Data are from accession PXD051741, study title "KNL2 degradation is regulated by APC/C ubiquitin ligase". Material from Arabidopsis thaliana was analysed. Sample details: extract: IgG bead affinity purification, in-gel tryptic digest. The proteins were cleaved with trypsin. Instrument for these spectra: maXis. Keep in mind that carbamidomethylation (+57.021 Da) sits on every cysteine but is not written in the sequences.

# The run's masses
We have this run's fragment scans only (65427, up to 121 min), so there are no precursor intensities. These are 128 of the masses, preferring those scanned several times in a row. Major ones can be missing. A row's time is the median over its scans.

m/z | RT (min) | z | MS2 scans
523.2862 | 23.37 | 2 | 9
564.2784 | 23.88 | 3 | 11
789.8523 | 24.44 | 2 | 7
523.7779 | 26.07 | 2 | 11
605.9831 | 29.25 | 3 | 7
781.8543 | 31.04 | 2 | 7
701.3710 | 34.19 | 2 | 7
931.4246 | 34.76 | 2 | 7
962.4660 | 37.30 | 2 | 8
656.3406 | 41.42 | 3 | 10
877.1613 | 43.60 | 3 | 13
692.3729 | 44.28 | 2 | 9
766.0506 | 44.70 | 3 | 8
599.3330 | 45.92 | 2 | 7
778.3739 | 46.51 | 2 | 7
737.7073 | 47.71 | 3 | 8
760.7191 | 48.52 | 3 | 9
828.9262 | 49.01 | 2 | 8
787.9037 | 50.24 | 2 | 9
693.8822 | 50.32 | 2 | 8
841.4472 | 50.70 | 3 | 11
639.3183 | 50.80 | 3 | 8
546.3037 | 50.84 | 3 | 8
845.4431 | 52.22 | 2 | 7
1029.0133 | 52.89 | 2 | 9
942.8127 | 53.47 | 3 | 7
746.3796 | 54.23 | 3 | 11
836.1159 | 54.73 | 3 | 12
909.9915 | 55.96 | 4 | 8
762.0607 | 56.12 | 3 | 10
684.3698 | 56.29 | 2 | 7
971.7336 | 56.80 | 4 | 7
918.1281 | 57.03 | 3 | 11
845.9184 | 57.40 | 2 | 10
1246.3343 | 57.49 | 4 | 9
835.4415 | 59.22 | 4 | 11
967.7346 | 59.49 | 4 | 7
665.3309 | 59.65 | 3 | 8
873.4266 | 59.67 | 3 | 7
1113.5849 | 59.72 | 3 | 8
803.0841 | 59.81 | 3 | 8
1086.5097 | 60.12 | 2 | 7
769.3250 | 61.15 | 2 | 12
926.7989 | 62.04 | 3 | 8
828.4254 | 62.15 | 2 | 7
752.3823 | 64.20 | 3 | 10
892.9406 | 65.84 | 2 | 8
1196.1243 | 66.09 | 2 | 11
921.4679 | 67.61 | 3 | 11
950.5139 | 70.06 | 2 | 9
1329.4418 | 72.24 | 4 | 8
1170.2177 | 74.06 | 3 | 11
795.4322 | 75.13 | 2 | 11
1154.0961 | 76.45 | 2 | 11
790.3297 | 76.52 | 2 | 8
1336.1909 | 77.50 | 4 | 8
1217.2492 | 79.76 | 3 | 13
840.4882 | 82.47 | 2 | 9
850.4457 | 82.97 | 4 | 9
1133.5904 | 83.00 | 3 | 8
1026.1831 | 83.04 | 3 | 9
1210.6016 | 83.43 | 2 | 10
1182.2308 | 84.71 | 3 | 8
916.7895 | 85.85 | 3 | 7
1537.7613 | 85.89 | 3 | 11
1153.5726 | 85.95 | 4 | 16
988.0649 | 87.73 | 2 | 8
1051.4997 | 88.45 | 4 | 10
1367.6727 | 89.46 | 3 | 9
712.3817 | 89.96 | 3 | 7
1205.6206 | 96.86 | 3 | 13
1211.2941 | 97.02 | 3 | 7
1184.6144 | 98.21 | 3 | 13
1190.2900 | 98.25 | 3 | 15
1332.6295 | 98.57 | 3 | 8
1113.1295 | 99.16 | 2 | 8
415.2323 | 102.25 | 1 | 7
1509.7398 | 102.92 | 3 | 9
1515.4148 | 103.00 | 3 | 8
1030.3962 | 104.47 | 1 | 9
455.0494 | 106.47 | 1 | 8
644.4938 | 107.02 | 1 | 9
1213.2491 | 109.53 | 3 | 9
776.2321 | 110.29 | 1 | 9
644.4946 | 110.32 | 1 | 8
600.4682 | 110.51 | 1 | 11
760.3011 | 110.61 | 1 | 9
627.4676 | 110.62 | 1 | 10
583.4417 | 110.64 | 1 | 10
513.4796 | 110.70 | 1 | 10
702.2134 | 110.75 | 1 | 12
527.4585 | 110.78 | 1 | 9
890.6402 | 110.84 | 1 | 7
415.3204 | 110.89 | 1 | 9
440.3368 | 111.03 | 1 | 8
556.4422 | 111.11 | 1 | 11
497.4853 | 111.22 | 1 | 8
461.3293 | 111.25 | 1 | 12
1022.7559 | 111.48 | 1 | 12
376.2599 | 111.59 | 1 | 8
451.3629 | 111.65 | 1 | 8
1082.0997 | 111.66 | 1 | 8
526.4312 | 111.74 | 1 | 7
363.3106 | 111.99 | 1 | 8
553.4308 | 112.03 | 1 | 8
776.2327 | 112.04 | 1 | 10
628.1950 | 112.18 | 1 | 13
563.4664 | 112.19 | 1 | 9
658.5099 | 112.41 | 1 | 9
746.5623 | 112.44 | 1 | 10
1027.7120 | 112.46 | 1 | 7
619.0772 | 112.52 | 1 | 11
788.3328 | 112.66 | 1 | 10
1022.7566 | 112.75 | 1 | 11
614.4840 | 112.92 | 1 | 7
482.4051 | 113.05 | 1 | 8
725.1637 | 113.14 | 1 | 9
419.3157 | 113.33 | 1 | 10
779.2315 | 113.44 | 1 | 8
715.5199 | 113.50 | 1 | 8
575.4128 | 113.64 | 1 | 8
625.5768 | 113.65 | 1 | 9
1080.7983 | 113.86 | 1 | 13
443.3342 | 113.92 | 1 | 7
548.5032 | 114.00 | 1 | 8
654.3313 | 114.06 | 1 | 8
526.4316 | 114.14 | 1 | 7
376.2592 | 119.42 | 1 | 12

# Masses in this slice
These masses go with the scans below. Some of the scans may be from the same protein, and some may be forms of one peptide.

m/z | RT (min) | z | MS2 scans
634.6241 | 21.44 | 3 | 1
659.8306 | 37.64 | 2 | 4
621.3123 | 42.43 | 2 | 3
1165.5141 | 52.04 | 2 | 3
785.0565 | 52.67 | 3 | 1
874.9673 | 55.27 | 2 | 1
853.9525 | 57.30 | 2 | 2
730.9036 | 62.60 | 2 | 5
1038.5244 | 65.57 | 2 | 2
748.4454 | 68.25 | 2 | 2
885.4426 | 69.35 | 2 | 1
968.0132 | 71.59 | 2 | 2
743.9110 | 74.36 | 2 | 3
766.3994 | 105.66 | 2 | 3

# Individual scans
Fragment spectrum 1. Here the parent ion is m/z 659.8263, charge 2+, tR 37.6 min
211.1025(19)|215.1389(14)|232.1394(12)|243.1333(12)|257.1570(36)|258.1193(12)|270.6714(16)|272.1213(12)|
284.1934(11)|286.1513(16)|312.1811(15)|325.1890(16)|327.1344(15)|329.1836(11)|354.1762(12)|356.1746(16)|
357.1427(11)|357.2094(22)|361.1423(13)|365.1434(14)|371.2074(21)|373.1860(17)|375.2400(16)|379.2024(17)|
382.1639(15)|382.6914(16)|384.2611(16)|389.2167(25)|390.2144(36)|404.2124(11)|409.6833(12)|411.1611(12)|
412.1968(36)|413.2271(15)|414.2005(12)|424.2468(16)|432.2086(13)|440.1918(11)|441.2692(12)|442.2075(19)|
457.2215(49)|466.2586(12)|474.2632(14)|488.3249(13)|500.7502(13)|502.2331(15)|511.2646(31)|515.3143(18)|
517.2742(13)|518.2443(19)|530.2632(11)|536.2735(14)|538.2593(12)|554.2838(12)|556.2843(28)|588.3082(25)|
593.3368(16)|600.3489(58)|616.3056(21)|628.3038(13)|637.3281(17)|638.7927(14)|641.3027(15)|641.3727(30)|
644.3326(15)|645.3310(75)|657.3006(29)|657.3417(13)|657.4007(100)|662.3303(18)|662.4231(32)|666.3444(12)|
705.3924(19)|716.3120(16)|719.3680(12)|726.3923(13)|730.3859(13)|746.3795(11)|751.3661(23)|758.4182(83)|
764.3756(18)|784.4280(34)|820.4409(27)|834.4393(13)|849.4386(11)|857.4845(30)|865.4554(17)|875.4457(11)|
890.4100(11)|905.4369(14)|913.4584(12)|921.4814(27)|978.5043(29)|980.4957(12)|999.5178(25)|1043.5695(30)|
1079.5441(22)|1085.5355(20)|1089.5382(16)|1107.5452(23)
Rank 1: NPEGTGYPIGWK, probable, 90%
Ions assigned:
* 600.3489 = y5
* 390.2144 = y3
* 978.5043 = y9
* 921.4814 = y8
* 820.4409 = y7
* 1107.5452 = y10
* 373.1860 = y3-NH3
* 1089.5382 = y10-H2O
* 554.2838 = y10^2+
* 746.3795 = y6-NH3

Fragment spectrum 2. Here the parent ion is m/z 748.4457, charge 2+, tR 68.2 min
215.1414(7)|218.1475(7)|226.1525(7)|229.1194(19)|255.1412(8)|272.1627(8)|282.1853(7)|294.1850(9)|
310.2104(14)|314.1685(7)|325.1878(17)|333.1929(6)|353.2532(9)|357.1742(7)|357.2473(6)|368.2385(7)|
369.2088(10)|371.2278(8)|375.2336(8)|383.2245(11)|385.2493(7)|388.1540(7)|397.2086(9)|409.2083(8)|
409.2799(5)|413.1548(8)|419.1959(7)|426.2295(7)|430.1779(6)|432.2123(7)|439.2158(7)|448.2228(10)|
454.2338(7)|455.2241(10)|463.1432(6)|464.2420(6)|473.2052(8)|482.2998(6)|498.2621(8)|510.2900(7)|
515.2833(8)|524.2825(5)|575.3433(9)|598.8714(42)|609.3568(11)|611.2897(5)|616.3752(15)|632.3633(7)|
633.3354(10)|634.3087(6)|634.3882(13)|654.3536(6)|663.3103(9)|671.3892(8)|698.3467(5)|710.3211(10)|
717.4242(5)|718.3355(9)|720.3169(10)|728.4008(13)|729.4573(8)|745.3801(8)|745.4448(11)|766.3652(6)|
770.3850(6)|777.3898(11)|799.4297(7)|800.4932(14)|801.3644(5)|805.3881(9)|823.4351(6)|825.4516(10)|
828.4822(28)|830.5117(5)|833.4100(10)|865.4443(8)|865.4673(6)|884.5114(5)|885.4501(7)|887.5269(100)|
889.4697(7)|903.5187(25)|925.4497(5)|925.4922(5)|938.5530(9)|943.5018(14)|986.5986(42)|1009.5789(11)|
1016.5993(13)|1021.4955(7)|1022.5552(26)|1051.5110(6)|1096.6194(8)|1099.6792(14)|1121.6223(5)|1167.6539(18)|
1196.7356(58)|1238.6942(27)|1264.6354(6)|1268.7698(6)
Rank 1: VEAPLVSAIQLLSR, confident, 99%
Ions assigned:
* 887.5269 = y8
* 1196.7356 = y11
* 986.5986 = y9
* 598.8714 = y11^2+
* 229.1194 = b2
* 616.3752 = y5
* 800.4932 = y7
* 1099.6792 = y10
* 310.2104 = internal PLV
* 634.3882 = y12^2+
* 609.3568 = b6
* 369.2088 = a4
* 397.2086 = b4
* 272.1627 = a3
* 371.2278 = internal LVSA
* 729.4573 = y6
* 375.2336 = y3
* 510.2900 = b5

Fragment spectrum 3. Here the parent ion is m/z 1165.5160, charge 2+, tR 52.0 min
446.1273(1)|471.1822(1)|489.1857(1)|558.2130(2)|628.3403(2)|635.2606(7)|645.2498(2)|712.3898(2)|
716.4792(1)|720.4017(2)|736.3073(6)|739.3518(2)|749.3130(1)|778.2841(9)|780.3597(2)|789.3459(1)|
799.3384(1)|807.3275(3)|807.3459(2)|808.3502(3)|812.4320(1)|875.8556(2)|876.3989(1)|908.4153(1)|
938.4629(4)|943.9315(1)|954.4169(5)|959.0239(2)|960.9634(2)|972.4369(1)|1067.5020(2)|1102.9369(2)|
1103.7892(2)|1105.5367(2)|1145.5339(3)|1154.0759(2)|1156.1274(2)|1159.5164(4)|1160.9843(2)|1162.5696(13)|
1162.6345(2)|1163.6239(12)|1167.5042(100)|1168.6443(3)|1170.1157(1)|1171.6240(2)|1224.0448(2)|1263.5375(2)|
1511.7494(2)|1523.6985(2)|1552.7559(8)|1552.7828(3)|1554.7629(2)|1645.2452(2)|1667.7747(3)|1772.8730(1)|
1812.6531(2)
Rank 1: SNDATSSDPSTSLLFATSDEER, probable, 90%
Ions assigned:
* 1162.5696 = y10-H2O
* 778.2841 = b8
* 1552.7559 = y14
* 635.2606 = y5
* 736.3073 = y6
* 954.4169 = y8
* 1667.7747 = y15
* 1263.5375 = b13
* 558.2130 = b6-H2O
* 645.2498 = b7-H2O
* 1067.5020 = y9
* 807.3459 = y7
* 1523.6985 = b15
* 489.1857 = b5
* 471.1822 = b5-H2O
* 789.3459 = y7-H2O

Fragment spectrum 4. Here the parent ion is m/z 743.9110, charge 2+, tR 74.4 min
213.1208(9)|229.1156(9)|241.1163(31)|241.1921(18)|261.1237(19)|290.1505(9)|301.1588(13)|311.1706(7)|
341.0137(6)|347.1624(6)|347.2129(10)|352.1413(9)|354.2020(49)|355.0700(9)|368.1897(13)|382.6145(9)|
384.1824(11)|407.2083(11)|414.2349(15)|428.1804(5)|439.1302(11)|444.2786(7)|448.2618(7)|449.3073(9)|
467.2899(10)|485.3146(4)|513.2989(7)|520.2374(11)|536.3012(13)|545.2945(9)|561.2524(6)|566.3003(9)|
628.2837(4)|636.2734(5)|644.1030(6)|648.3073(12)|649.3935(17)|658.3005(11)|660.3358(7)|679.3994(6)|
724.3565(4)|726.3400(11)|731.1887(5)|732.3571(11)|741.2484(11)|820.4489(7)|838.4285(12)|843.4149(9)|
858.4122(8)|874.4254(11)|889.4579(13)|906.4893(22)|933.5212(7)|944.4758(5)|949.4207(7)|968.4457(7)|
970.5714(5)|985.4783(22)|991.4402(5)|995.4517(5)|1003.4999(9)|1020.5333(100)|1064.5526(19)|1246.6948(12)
Rank 1: [Delta:H(2)C(2)]-VDLLNQEIEFLK, probable, 90%
Ions assigned:
* 1020.5333 = y8
* 354.2020 = b3
* 241.1163 = b2
* 906.4893 = y7
* 649.3935 = y5
* 536.3012 = y4
* 889.4579 = y7-NH3
* 838.4285 = b7
* 1246.6948 = y10
* 467.2899 = b4
* 1003.4999 = y8-NH3
* 213.1208 = a2
* 933.5212 = b8-H2O

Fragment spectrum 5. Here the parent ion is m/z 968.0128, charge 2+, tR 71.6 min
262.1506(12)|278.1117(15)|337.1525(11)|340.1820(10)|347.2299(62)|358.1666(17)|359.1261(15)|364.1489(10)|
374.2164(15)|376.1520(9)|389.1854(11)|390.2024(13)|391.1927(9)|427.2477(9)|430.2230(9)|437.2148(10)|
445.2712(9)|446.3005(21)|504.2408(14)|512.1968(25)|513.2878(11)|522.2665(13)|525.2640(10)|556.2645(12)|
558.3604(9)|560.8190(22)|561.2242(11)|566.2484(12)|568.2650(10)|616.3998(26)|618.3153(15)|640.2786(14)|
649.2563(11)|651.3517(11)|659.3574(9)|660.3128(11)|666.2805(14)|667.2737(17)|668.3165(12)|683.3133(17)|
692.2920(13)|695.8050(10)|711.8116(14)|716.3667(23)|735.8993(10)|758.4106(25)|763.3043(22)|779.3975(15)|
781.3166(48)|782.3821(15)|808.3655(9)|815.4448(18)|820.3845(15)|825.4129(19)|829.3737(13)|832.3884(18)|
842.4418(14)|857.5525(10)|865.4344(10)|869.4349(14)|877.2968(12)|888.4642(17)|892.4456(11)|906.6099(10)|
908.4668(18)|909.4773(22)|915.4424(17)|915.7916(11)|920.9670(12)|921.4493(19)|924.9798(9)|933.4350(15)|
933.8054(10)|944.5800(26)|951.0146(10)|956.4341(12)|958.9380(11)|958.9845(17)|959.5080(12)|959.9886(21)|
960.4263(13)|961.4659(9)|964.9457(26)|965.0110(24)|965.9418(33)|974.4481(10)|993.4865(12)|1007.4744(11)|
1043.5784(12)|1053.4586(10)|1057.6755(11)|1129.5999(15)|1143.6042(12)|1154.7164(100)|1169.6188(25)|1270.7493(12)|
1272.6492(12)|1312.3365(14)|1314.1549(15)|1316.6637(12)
Rank 1: EFFDQNPLSQIGLVSIK, confident, 99%
Ions assigned:
* 1154.7164 = y11
* 347.2299 = y3
* 781.3166 = b6
* 944.5800 = y9
* 616.3998 = y6
* 763.3043 = b6-H2O
* 446.3005 = y4
* 667.2737 = b5
* 959.5080 = parent-NH3^2+
* 857.5525 = y8

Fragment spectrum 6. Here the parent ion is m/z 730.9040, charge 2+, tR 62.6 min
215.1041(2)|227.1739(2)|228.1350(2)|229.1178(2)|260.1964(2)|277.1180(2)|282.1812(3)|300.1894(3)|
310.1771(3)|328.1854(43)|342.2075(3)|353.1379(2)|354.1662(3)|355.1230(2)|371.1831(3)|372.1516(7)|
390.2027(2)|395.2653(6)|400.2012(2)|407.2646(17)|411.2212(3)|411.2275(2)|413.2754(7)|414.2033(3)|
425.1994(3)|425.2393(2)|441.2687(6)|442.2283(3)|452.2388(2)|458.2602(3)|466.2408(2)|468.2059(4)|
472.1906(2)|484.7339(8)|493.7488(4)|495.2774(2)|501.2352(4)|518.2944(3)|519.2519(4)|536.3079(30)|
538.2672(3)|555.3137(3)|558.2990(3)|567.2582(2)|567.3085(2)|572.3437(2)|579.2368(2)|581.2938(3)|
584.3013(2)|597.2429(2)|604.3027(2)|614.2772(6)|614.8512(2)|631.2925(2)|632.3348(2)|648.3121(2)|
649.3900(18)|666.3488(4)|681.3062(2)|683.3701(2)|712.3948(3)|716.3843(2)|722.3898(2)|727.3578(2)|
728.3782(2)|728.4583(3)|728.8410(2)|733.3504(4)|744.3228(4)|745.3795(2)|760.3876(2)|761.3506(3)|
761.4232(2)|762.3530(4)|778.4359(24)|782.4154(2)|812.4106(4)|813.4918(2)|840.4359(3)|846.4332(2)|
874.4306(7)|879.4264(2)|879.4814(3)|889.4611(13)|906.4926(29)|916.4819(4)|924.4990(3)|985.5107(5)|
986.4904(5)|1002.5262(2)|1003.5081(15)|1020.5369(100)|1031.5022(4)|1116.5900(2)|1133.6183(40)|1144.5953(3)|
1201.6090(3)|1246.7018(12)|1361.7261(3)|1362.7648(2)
Relative to scan 4, the neutral mass is about 26.01 Da lighter. The peaks in common include scan 4's y4, y5, y7, y8 and y10. Shifted by that mass: that scan's b2 to 215.1041, b3 to 328.1854, b4 to 441.2687, b7 to 812.4106.
Rank 1: VDLLNQEIEFLK, confident, 99%
Ions assigned:
* 1020.5369 = y8
* 328.1854 = b3
* 1133.6183 = y9
* 536.3079 = y4
* 906.4926 = y7
* 778.4359 = y6
* 649.3900 = y5
* 407.2646 = y3
* 1003.5081 = y8-NH3
* 889.4611 = y7-NH3
* 1246.7018 = y10
* 413.2754 = a4
* 372.1516 = internal NQE
* 441.2687 = b4
* 666.3488 = b6-NH3
* 812.4106 = b7
* 518.2944 = y4-H2O
* 555.3137 = b5
* 300.1894 = a3
* 1361.7261 = y11
* 1201.6090 = b10
* 310.1771 = b3-H2O
* 215.1041 = b2
* 260.1964 = y2
* 229.1178 = internal DL
* 683.3701 = b6
* 1002.5262 = y8-H2O
* 390.2027 = internal IEF
* 228.1350 = internal LN
* 1116.5900 = y9-NH3
* 277.1180 = internal EF
* 614.8512 = y10-H2O^2+
* 567.3085 = y9^2+
* 227.1739 = internal LL
* 722.3898 = parent-NH3^2+

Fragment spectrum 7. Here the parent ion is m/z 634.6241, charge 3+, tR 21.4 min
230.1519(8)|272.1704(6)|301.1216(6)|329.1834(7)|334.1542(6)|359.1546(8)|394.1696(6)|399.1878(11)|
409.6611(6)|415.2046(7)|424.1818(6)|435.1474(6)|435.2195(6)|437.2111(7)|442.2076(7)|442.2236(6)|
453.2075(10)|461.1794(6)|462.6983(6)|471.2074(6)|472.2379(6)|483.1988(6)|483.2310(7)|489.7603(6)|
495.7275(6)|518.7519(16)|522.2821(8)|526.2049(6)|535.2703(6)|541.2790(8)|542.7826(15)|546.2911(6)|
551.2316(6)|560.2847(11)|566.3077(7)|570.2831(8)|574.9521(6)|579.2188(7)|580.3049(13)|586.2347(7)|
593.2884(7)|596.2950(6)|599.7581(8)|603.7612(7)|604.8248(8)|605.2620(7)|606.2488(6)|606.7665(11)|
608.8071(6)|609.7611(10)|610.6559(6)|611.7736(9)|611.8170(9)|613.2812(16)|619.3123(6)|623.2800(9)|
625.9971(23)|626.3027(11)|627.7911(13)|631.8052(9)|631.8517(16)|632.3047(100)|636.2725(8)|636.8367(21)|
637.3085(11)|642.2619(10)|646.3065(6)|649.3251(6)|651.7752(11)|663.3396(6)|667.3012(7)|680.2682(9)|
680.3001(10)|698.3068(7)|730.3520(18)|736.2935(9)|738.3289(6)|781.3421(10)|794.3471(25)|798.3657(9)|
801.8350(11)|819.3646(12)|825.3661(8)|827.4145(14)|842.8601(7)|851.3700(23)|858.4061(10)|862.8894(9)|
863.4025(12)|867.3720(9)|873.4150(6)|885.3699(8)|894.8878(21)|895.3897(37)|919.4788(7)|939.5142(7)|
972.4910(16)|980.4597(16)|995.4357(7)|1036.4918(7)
Rank 1: ISVWNHGGEQGGGSGNAM[Oxidation]K, probable, 90%
Ions assigned:
* 895.3897 = y18^2+ M+1
* 794.3471 = y9
* 851.3700 = y17^2+
* 894.8878 = y18^2+
* 980.4597 = b9
* 651.7752 = y14^2+
* 801.8350 = y16^2+
* 680.3001 = y7
* 858.4061 = y10-CH4SO
* 623.2800 = y6
* 862.8894 = y18-CH4SO^2+
* 605.2620 = y6-H2O
* 842.8601 = y17-NH3^2+
* 606.2488 = y6-NH3

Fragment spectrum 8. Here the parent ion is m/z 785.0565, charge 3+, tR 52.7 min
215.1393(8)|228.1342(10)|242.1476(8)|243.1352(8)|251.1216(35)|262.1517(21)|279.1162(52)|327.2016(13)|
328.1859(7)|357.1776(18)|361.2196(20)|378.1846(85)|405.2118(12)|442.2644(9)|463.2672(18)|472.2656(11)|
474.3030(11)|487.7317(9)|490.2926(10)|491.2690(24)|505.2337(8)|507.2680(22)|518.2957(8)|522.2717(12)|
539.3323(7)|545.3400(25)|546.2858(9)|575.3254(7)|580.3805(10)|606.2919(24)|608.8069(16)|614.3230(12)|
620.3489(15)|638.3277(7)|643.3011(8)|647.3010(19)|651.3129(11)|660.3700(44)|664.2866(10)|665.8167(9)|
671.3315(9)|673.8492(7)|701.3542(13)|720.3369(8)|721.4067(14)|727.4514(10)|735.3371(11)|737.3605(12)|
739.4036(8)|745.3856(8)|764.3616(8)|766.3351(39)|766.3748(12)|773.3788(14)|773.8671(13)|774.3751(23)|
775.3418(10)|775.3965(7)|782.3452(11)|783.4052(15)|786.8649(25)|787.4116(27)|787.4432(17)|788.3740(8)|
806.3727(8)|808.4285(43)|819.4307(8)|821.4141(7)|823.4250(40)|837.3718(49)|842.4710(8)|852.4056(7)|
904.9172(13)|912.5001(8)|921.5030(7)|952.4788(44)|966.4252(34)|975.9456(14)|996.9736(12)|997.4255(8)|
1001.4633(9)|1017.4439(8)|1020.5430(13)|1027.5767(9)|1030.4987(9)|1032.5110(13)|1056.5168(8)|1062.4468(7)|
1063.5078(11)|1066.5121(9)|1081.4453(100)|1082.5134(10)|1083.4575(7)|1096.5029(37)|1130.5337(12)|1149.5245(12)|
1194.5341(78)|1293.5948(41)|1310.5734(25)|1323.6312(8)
Rank 1: LQKPIFDTVDDEEYDALVSR, confident, 99%
Ions assigned:
* 660.3700 = y6
* 952.4788 = y8
* 823.4250 = y7
* 545.3400 = y5
* 262.1517 = y2
* 361.2196 = y3
* 463.2672 = b8-H2O^2+
* 701.3542 = b12^2+
* 904.9172 = b15^2+
* 996.9736 = b17^2+
* 1063.5078 = y9-H2O
* 474.3030 = y4
* 472.2656 = b8^2+
* 727.4514 = b6
* 580.3805 = b5
* 242.1476 = b2
* 1056.5168 = y18^2+
* 842.4710 = b7

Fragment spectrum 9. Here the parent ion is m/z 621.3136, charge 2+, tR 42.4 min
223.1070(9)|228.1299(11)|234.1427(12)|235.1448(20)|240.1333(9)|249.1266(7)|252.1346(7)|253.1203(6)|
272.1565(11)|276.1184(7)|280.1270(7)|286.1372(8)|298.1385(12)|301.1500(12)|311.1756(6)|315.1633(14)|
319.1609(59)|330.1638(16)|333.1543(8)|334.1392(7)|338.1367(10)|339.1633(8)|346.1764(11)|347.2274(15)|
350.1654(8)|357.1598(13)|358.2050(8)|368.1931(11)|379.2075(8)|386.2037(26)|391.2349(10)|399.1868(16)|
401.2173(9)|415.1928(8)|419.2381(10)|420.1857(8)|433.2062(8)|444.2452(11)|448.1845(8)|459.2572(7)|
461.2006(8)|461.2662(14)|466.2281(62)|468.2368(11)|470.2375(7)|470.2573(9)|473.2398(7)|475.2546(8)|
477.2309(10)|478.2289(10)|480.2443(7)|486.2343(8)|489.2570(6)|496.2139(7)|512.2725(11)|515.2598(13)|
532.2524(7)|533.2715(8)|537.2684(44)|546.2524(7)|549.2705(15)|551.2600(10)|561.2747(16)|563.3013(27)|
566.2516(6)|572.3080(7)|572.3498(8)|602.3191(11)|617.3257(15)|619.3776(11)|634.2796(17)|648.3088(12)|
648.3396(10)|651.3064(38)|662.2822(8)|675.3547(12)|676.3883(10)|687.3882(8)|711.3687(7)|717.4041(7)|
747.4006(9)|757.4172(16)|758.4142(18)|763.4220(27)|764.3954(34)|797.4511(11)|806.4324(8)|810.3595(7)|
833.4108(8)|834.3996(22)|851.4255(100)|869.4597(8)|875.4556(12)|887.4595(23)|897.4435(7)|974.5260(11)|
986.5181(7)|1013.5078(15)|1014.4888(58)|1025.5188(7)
Rank 1: EVSYSLTDLSK, likely, 75%
Ions assigned:
* 763.4220 = y7
* 563.3013 = y5
* 347.2274 = y3
* 1013.5078 = y9
* 234.1427 = y2
* 298.1385 = b3-H2O
* 444.2452 = y4-H2O
* 676.3883 = y6
* 461.2006 = b4-H2O
* 566.2516 = b5

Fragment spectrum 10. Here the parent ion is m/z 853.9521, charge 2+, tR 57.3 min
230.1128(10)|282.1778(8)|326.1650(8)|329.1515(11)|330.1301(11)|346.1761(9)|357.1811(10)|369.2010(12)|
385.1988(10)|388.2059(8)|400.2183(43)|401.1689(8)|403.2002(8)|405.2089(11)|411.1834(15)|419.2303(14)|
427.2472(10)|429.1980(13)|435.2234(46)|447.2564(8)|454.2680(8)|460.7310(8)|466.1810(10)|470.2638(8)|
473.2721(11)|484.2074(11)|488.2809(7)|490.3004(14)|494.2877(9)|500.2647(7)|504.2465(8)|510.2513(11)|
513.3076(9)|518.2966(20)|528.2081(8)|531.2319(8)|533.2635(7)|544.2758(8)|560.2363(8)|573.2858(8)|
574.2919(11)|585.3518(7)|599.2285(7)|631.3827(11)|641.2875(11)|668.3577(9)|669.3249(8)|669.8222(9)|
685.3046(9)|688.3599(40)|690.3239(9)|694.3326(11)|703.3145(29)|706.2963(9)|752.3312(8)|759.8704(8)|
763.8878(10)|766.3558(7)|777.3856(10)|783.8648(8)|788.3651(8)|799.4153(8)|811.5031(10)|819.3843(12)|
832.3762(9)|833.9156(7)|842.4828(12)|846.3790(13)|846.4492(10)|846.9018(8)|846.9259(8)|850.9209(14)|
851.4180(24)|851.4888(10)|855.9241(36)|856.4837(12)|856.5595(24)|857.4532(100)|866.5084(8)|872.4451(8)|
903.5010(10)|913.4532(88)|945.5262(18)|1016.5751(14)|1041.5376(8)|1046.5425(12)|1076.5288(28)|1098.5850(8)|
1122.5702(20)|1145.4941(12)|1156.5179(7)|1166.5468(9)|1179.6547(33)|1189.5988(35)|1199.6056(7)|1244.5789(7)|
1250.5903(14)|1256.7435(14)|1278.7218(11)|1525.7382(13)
Rank 1: GIAYILYPIPECAAR, probable, 90%
Ions assigned:
* 913.4532 = y8
* 1189.5988 = y10
* 703.3145 = y6
* 1076.5288 = y9
* 518.2966 = b5
* 490.3004 = a5
* 405.2089 = b4
* 631.3827 = b6
* 685.3046 = y6-H2O

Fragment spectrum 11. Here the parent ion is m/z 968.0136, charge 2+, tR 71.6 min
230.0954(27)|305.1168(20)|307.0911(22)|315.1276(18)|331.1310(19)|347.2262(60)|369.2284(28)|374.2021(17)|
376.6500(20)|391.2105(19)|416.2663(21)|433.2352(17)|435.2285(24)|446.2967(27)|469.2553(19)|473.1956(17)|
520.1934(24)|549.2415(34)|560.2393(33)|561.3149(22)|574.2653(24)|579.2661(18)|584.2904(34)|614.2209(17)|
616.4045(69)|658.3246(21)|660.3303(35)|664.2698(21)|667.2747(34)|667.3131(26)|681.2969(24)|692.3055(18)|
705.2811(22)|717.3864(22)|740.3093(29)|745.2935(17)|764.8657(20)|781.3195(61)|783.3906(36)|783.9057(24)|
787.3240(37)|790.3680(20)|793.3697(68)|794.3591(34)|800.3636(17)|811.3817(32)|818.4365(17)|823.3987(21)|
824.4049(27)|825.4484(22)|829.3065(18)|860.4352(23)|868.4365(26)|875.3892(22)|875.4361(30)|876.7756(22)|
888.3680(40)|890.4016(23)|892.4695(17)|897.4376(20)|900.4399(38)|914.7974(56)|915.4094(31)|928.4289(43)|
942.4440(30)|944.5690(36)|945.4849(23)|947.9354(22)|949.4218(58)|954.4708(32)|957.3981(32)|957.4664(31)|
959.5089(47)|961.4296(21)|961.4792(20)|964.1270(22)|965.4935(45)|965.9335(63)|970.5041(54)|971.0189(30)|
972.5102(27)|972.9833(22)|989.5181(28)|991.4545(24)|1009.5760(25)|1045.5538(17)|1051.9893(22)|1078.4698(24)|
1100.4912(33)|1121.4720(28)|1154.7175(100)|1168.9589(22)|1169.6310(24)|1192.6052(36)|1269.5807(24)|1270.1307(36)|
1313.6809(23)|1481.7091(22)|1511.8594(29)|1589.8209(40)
Same precursor as scan 5 and at about the same time. Shared peaks include scan 5's b5, b6, y3, y4, y6, y9 and y11.
Rank 1: EFFDQNPLSQIGLVSIK, confident, 99%
Ions assigned:
* 1154.7175 = y11
* 616.4045 = y6
* 781.3195 = b6
* 347.2262 = y3
* 959.5089 = parent-NH3^2+
* 944.5690 = y9
* 667.2747 = b5
* 1511.8594 = y14
* 446.2967 = y4
* 991.4545 = b8
* 1078.4698 = b9

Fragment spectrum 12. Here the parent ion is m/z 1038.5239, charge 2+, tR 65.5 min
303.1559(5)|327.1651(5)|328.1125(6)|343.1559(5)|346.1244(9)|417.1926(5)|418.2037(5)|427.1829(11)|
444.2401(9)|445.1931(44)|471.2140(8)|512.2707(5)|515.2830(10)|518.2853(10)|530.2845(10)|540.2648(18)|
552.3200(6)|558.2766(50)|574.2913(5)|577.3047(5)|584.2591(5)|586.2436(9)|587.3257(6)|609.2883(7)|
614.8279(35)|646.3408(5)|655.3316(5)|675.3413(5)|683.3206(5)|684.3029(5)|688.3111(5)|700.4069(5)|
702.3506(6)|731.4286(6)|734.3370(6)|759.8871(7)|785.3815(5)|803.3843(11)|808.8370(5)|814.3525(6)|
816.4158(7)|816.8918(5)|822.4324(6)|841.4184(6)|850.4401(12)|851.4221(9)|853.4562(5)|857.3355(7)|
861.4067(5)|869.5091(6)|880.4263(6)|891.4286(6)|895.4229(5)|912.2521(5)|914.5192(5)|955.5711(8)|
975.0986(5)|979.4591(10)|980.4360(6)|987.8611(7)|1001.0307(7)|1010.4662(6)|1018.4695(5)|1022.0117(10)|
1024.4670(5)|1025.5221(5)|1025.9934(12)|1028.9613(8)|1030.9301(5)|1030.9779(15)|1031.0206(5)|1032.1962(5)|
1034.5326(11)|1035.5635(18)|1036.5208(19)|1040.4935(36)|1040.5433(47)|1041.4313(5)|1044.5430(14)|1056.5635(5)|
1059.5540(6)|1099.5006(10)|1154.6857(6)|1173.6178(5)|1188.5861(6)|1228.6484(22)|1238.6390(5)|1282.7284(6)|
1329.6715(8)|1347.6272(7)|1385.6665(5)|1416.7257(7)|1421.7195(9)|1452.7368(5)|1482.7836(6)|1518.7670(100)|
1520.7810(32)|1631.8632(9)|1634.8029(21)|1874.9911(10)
Rank 1: ESEVIPSETMELLGSDIVK, probable, 90%
Ions assigned:
* 1518.7670 = y14
* 558.2766 = b5
* 445.1931 = b4
* 540.2648 = b5-H2O
* 427.1829 = b4-H2O
* 530.2845 = a5
* 346.1244 = b3
* 1631.8632 = y15
* 1421.7195 = y13
* 759.8871 = y14^2+
* 328.1125 = b3-H2O
* 731.4286 = y7
* 702.3506 = y13-H2O^2+
* 655.3316 = b6

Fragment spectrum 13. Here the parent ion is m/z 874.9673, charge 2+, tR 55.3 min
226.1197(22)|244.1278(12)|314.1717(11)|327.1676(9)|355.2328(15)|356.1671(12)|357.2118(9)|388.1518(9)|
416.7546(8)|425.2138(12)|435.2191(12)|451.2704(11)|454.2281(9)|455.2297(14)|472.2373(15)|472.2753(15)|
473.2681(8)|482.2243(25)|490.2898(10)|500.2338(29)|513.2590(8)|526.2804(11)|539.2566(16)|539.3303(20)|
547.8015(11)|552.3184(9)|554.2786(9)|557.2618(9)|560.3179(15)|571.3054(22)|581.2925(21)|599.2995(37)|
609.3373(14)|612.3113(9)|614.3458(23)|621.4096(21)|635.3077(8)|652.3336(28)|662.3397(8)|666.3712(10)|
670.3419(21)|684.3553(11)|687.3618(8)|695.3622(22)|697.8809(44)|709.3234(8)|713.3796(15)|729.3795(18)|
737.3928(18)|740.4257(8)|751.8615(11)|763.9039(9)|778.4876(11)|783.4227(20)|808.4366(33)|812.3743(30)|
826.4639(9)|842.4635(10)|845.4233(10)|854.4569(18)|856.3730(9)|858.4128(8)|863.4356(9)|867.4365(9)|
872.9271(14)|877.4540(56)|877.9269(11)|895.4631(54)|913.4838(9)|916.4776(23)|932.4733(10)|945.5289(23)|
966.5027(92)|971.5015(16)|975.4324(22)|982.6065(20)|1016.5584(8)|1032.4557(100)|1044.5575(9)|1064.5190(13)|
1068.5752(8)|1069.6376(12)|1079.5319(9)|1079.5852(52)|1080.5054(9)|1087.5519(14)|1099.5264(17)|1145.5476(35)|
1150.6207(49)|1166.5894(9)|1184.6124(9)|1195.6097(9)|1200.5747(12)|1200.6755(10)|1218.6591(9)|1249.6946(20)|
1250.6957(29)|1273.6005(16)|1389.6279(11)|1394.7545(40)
Rank 1: EAEGLVALASAQGTYLR, probable, 90%
Ions assigned:
* 966.5027 = y9
* 877.4540 = y8-H2O
* 895.4631 = y8
* 1079.5852 = y10
* 1150.6207 = y11
* 599.2995 = b6
* 808.4366 = y7
* 1250.6957 = y12 M+1
* 500.2338 = b5
* 652.3336 = b7-H2O
* 482.2243 = b5-H2O
* 571.3054 = a6
* 670.3419 = b7
* 581.2925 = b6-H2O
* 1249.6946 = y12
* 783.4227 = b8
* 854.4569 = b9
* 737.3928 = y6
* 355.2328 = internal VALA
* 472.2373 = a5
* 609.3373 = y5
* 451.2704 = y3
* 552.3184 = y4
* 826.4639 = a9

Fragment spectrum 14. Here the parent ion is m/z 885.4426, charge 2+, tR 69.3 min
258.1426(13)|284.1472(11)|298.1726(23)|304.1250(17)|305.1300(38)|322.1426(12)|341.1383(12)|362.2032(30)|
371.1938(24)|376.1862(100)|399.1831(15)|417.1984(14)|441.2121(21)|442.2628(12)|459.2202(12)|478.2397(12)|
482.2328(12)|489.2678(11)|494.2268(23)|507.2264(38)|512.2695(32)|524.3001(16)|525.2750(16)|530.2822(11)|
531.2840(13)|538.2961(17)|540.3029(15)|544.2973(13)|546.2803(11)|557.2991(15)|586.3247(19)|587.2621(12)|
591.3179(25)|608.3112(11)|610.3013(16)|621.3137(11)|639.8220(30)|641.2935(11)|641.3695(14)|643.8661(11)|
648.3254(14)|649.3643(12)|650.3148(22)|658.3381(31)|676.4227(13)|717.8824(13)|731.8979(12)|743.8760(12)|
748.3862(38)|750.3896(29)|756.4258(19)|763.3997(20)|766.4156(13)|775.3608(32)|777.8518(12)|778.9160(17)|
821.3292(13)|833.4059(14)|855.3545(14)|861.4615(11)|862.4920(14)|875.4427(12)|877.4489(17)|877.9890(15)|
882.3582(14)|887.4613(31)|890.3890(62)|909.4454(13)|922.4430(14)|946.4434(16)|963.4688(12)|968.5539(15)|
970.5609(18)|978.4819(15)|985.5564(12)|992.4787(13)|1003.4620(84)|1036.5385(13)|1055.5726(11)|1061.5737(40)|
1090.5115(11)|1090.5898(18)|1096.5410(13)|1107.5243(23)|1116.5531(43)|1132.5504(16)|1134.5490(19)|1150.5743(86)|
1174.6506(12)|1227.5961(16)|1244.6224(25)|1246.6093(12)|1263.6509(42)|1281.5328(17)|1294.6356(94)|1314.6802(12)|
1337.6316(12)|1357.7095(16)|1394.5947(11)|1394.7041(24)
Rank 1: DFLMINN[Deamidated]GIYQEIAK, possible, 50%
Ions assigned:
* 376.1862 = b3
* 1150.5743 = y10
* 1263.6509 = y11
* 507.2264 = b4
* 1394.7041 = y12
* 1132.5504 = y10-H2O
* 1036.5385 = y9
* 442.2628 = y4-H2O
* 1246.6093 = y11-NH3

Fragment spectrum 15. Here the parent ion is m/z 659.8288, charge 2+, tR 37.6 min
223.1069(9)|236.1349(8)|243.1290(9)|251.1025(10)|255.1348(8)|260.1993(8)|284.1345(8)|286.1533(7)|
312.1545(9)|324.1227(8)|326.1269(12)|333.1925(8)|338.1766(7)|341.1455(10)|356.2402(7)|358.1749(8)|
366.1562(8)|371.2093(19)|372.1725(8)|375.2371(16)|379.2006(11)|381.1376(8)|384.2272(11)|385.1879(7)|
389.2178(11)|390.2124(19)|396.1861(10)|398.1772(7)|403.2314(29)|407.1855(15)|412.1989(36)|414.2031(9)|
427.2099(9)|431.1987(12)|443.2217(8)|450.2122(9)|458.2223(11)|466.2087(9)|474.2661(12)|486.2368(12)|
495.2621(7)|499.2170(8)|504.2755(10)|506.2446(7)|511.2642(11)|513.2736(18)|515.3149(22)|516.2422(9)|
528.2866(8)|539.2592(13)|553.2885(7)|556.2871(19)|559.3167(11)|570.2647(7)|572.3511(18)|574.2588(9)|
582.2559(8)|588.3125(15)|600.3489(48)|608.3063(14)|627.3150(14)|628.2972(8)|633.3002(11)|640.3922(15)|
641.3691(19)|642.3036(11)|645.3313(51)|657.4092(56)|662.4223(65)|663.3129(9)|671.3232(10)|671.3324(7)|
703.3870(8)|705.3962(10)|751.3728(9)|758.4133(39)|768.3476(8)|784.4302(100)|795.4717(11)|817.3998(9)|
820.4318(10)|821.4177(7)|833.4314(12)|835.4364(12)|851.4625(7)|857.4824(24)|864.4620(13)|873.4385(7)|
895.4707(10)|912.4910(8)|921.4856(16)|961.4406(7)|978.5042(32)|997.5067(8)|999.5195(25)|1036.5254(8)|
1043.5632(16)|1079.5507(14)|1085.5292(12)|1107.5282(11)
The same precursor as scan 1 and at about the same time. The peaks in common include scan 1's y3, y5, y7, y8, y9 and y10.
Rank 1: NPEGTGYPIGWK, probable, 90%
Ions assigned:
* 600.3489 = y5
* 978.5042 = y9
* 390.2124 = y3
* 921.4856 = y8
* 1107.5282 = y10
* 820.4318 = y7
* 341.1455 = b3
* 324.1227 = b3-NH3
* 333.1925 = y2
* 381.1376 = b4-NH3
* 499.2170 = b5

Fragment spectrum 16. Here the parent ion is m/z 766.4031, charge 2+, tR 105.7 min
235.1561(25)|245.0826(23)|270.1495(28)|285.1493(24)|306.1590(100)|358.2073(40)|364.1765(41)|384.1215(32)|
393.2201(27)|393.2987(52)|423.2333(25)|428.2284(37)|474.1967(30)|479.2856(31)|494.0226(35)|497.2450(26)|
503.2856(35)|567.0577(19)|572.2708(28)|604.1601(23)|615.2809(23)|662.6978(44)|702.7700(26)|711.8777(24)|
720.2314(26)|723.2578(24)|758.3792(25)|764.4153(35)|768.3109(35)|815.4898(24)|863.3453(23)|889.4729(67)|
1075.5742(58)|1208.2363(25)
Rank 1: unassigned

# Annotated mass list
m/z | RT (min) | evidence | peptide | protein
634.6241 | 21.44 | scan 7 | ISVWNHGGEQGGGSGNAM[Oxidation]K | FLOT1
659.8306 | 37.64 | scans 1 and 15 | NPEGTGYPIGWK | POLA
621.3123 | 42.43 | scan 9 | EVSYSLTDLSK (uncertain) | POLA, if the peptide is right
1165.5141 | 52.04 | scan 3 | SNDATSSDPSTSLLFATSDEER | POLA
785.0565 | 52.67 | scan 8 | LQKPIFDTVDDEEYDALVSR | POLA
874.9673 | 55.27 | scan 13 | EAEGLVALASAQGTYLR | FLOT1 (or a close relative)
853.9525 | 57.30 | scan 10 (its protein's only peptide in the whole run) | GIAYILYPIPECAAR | hypothetical protein (A0A7G2F242) (rests on one peptide)
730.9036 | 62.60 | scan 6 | VDLLNQEIEFLK | KRT2 of Homo sapiens (or a close relative), a contaminant
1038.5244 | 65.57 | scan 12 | ESEVIPSETMELLGSDIVK | POLA
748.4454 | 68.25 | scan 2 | VEAPLVSAIQLLSR | TIO
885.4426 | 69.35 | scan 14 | DFLMINN[Deamidated]GIYQEIAK (uncertain) | FLOT1, if the peptide is right
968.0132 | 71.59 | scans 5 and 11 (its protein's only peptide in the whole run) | EFFDQNPLSQIGLVSIK | GTF2H2 (rests on one peptide)
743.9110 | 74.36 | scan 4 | [Delta:H(2)C(2)]-VDLLNQEIEFLK | KRT2 of Homo sapiens (or a close relative), a contaminant
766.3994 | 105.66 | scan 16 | unknown | -

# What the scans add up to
- Scans 1, 3, 8, 12 and 15: 4 peptides of DNA polymerase alpha catalytic subunit (POLA, Q9FHA3). These scans cover residues 49-68, 251-269, 617-628 and 1301-1322 of its 1524 residues. Scan 9 may belong here too.
- Scans 7 and 13: 2 peptides of Flotillin-like protein 1 (FLOT1, Q501E6). These scans cover residues 352-368 and 410-428 of its 470 residues. 1 of the peptides could also come from a close relative. Scan 14 may belong here too.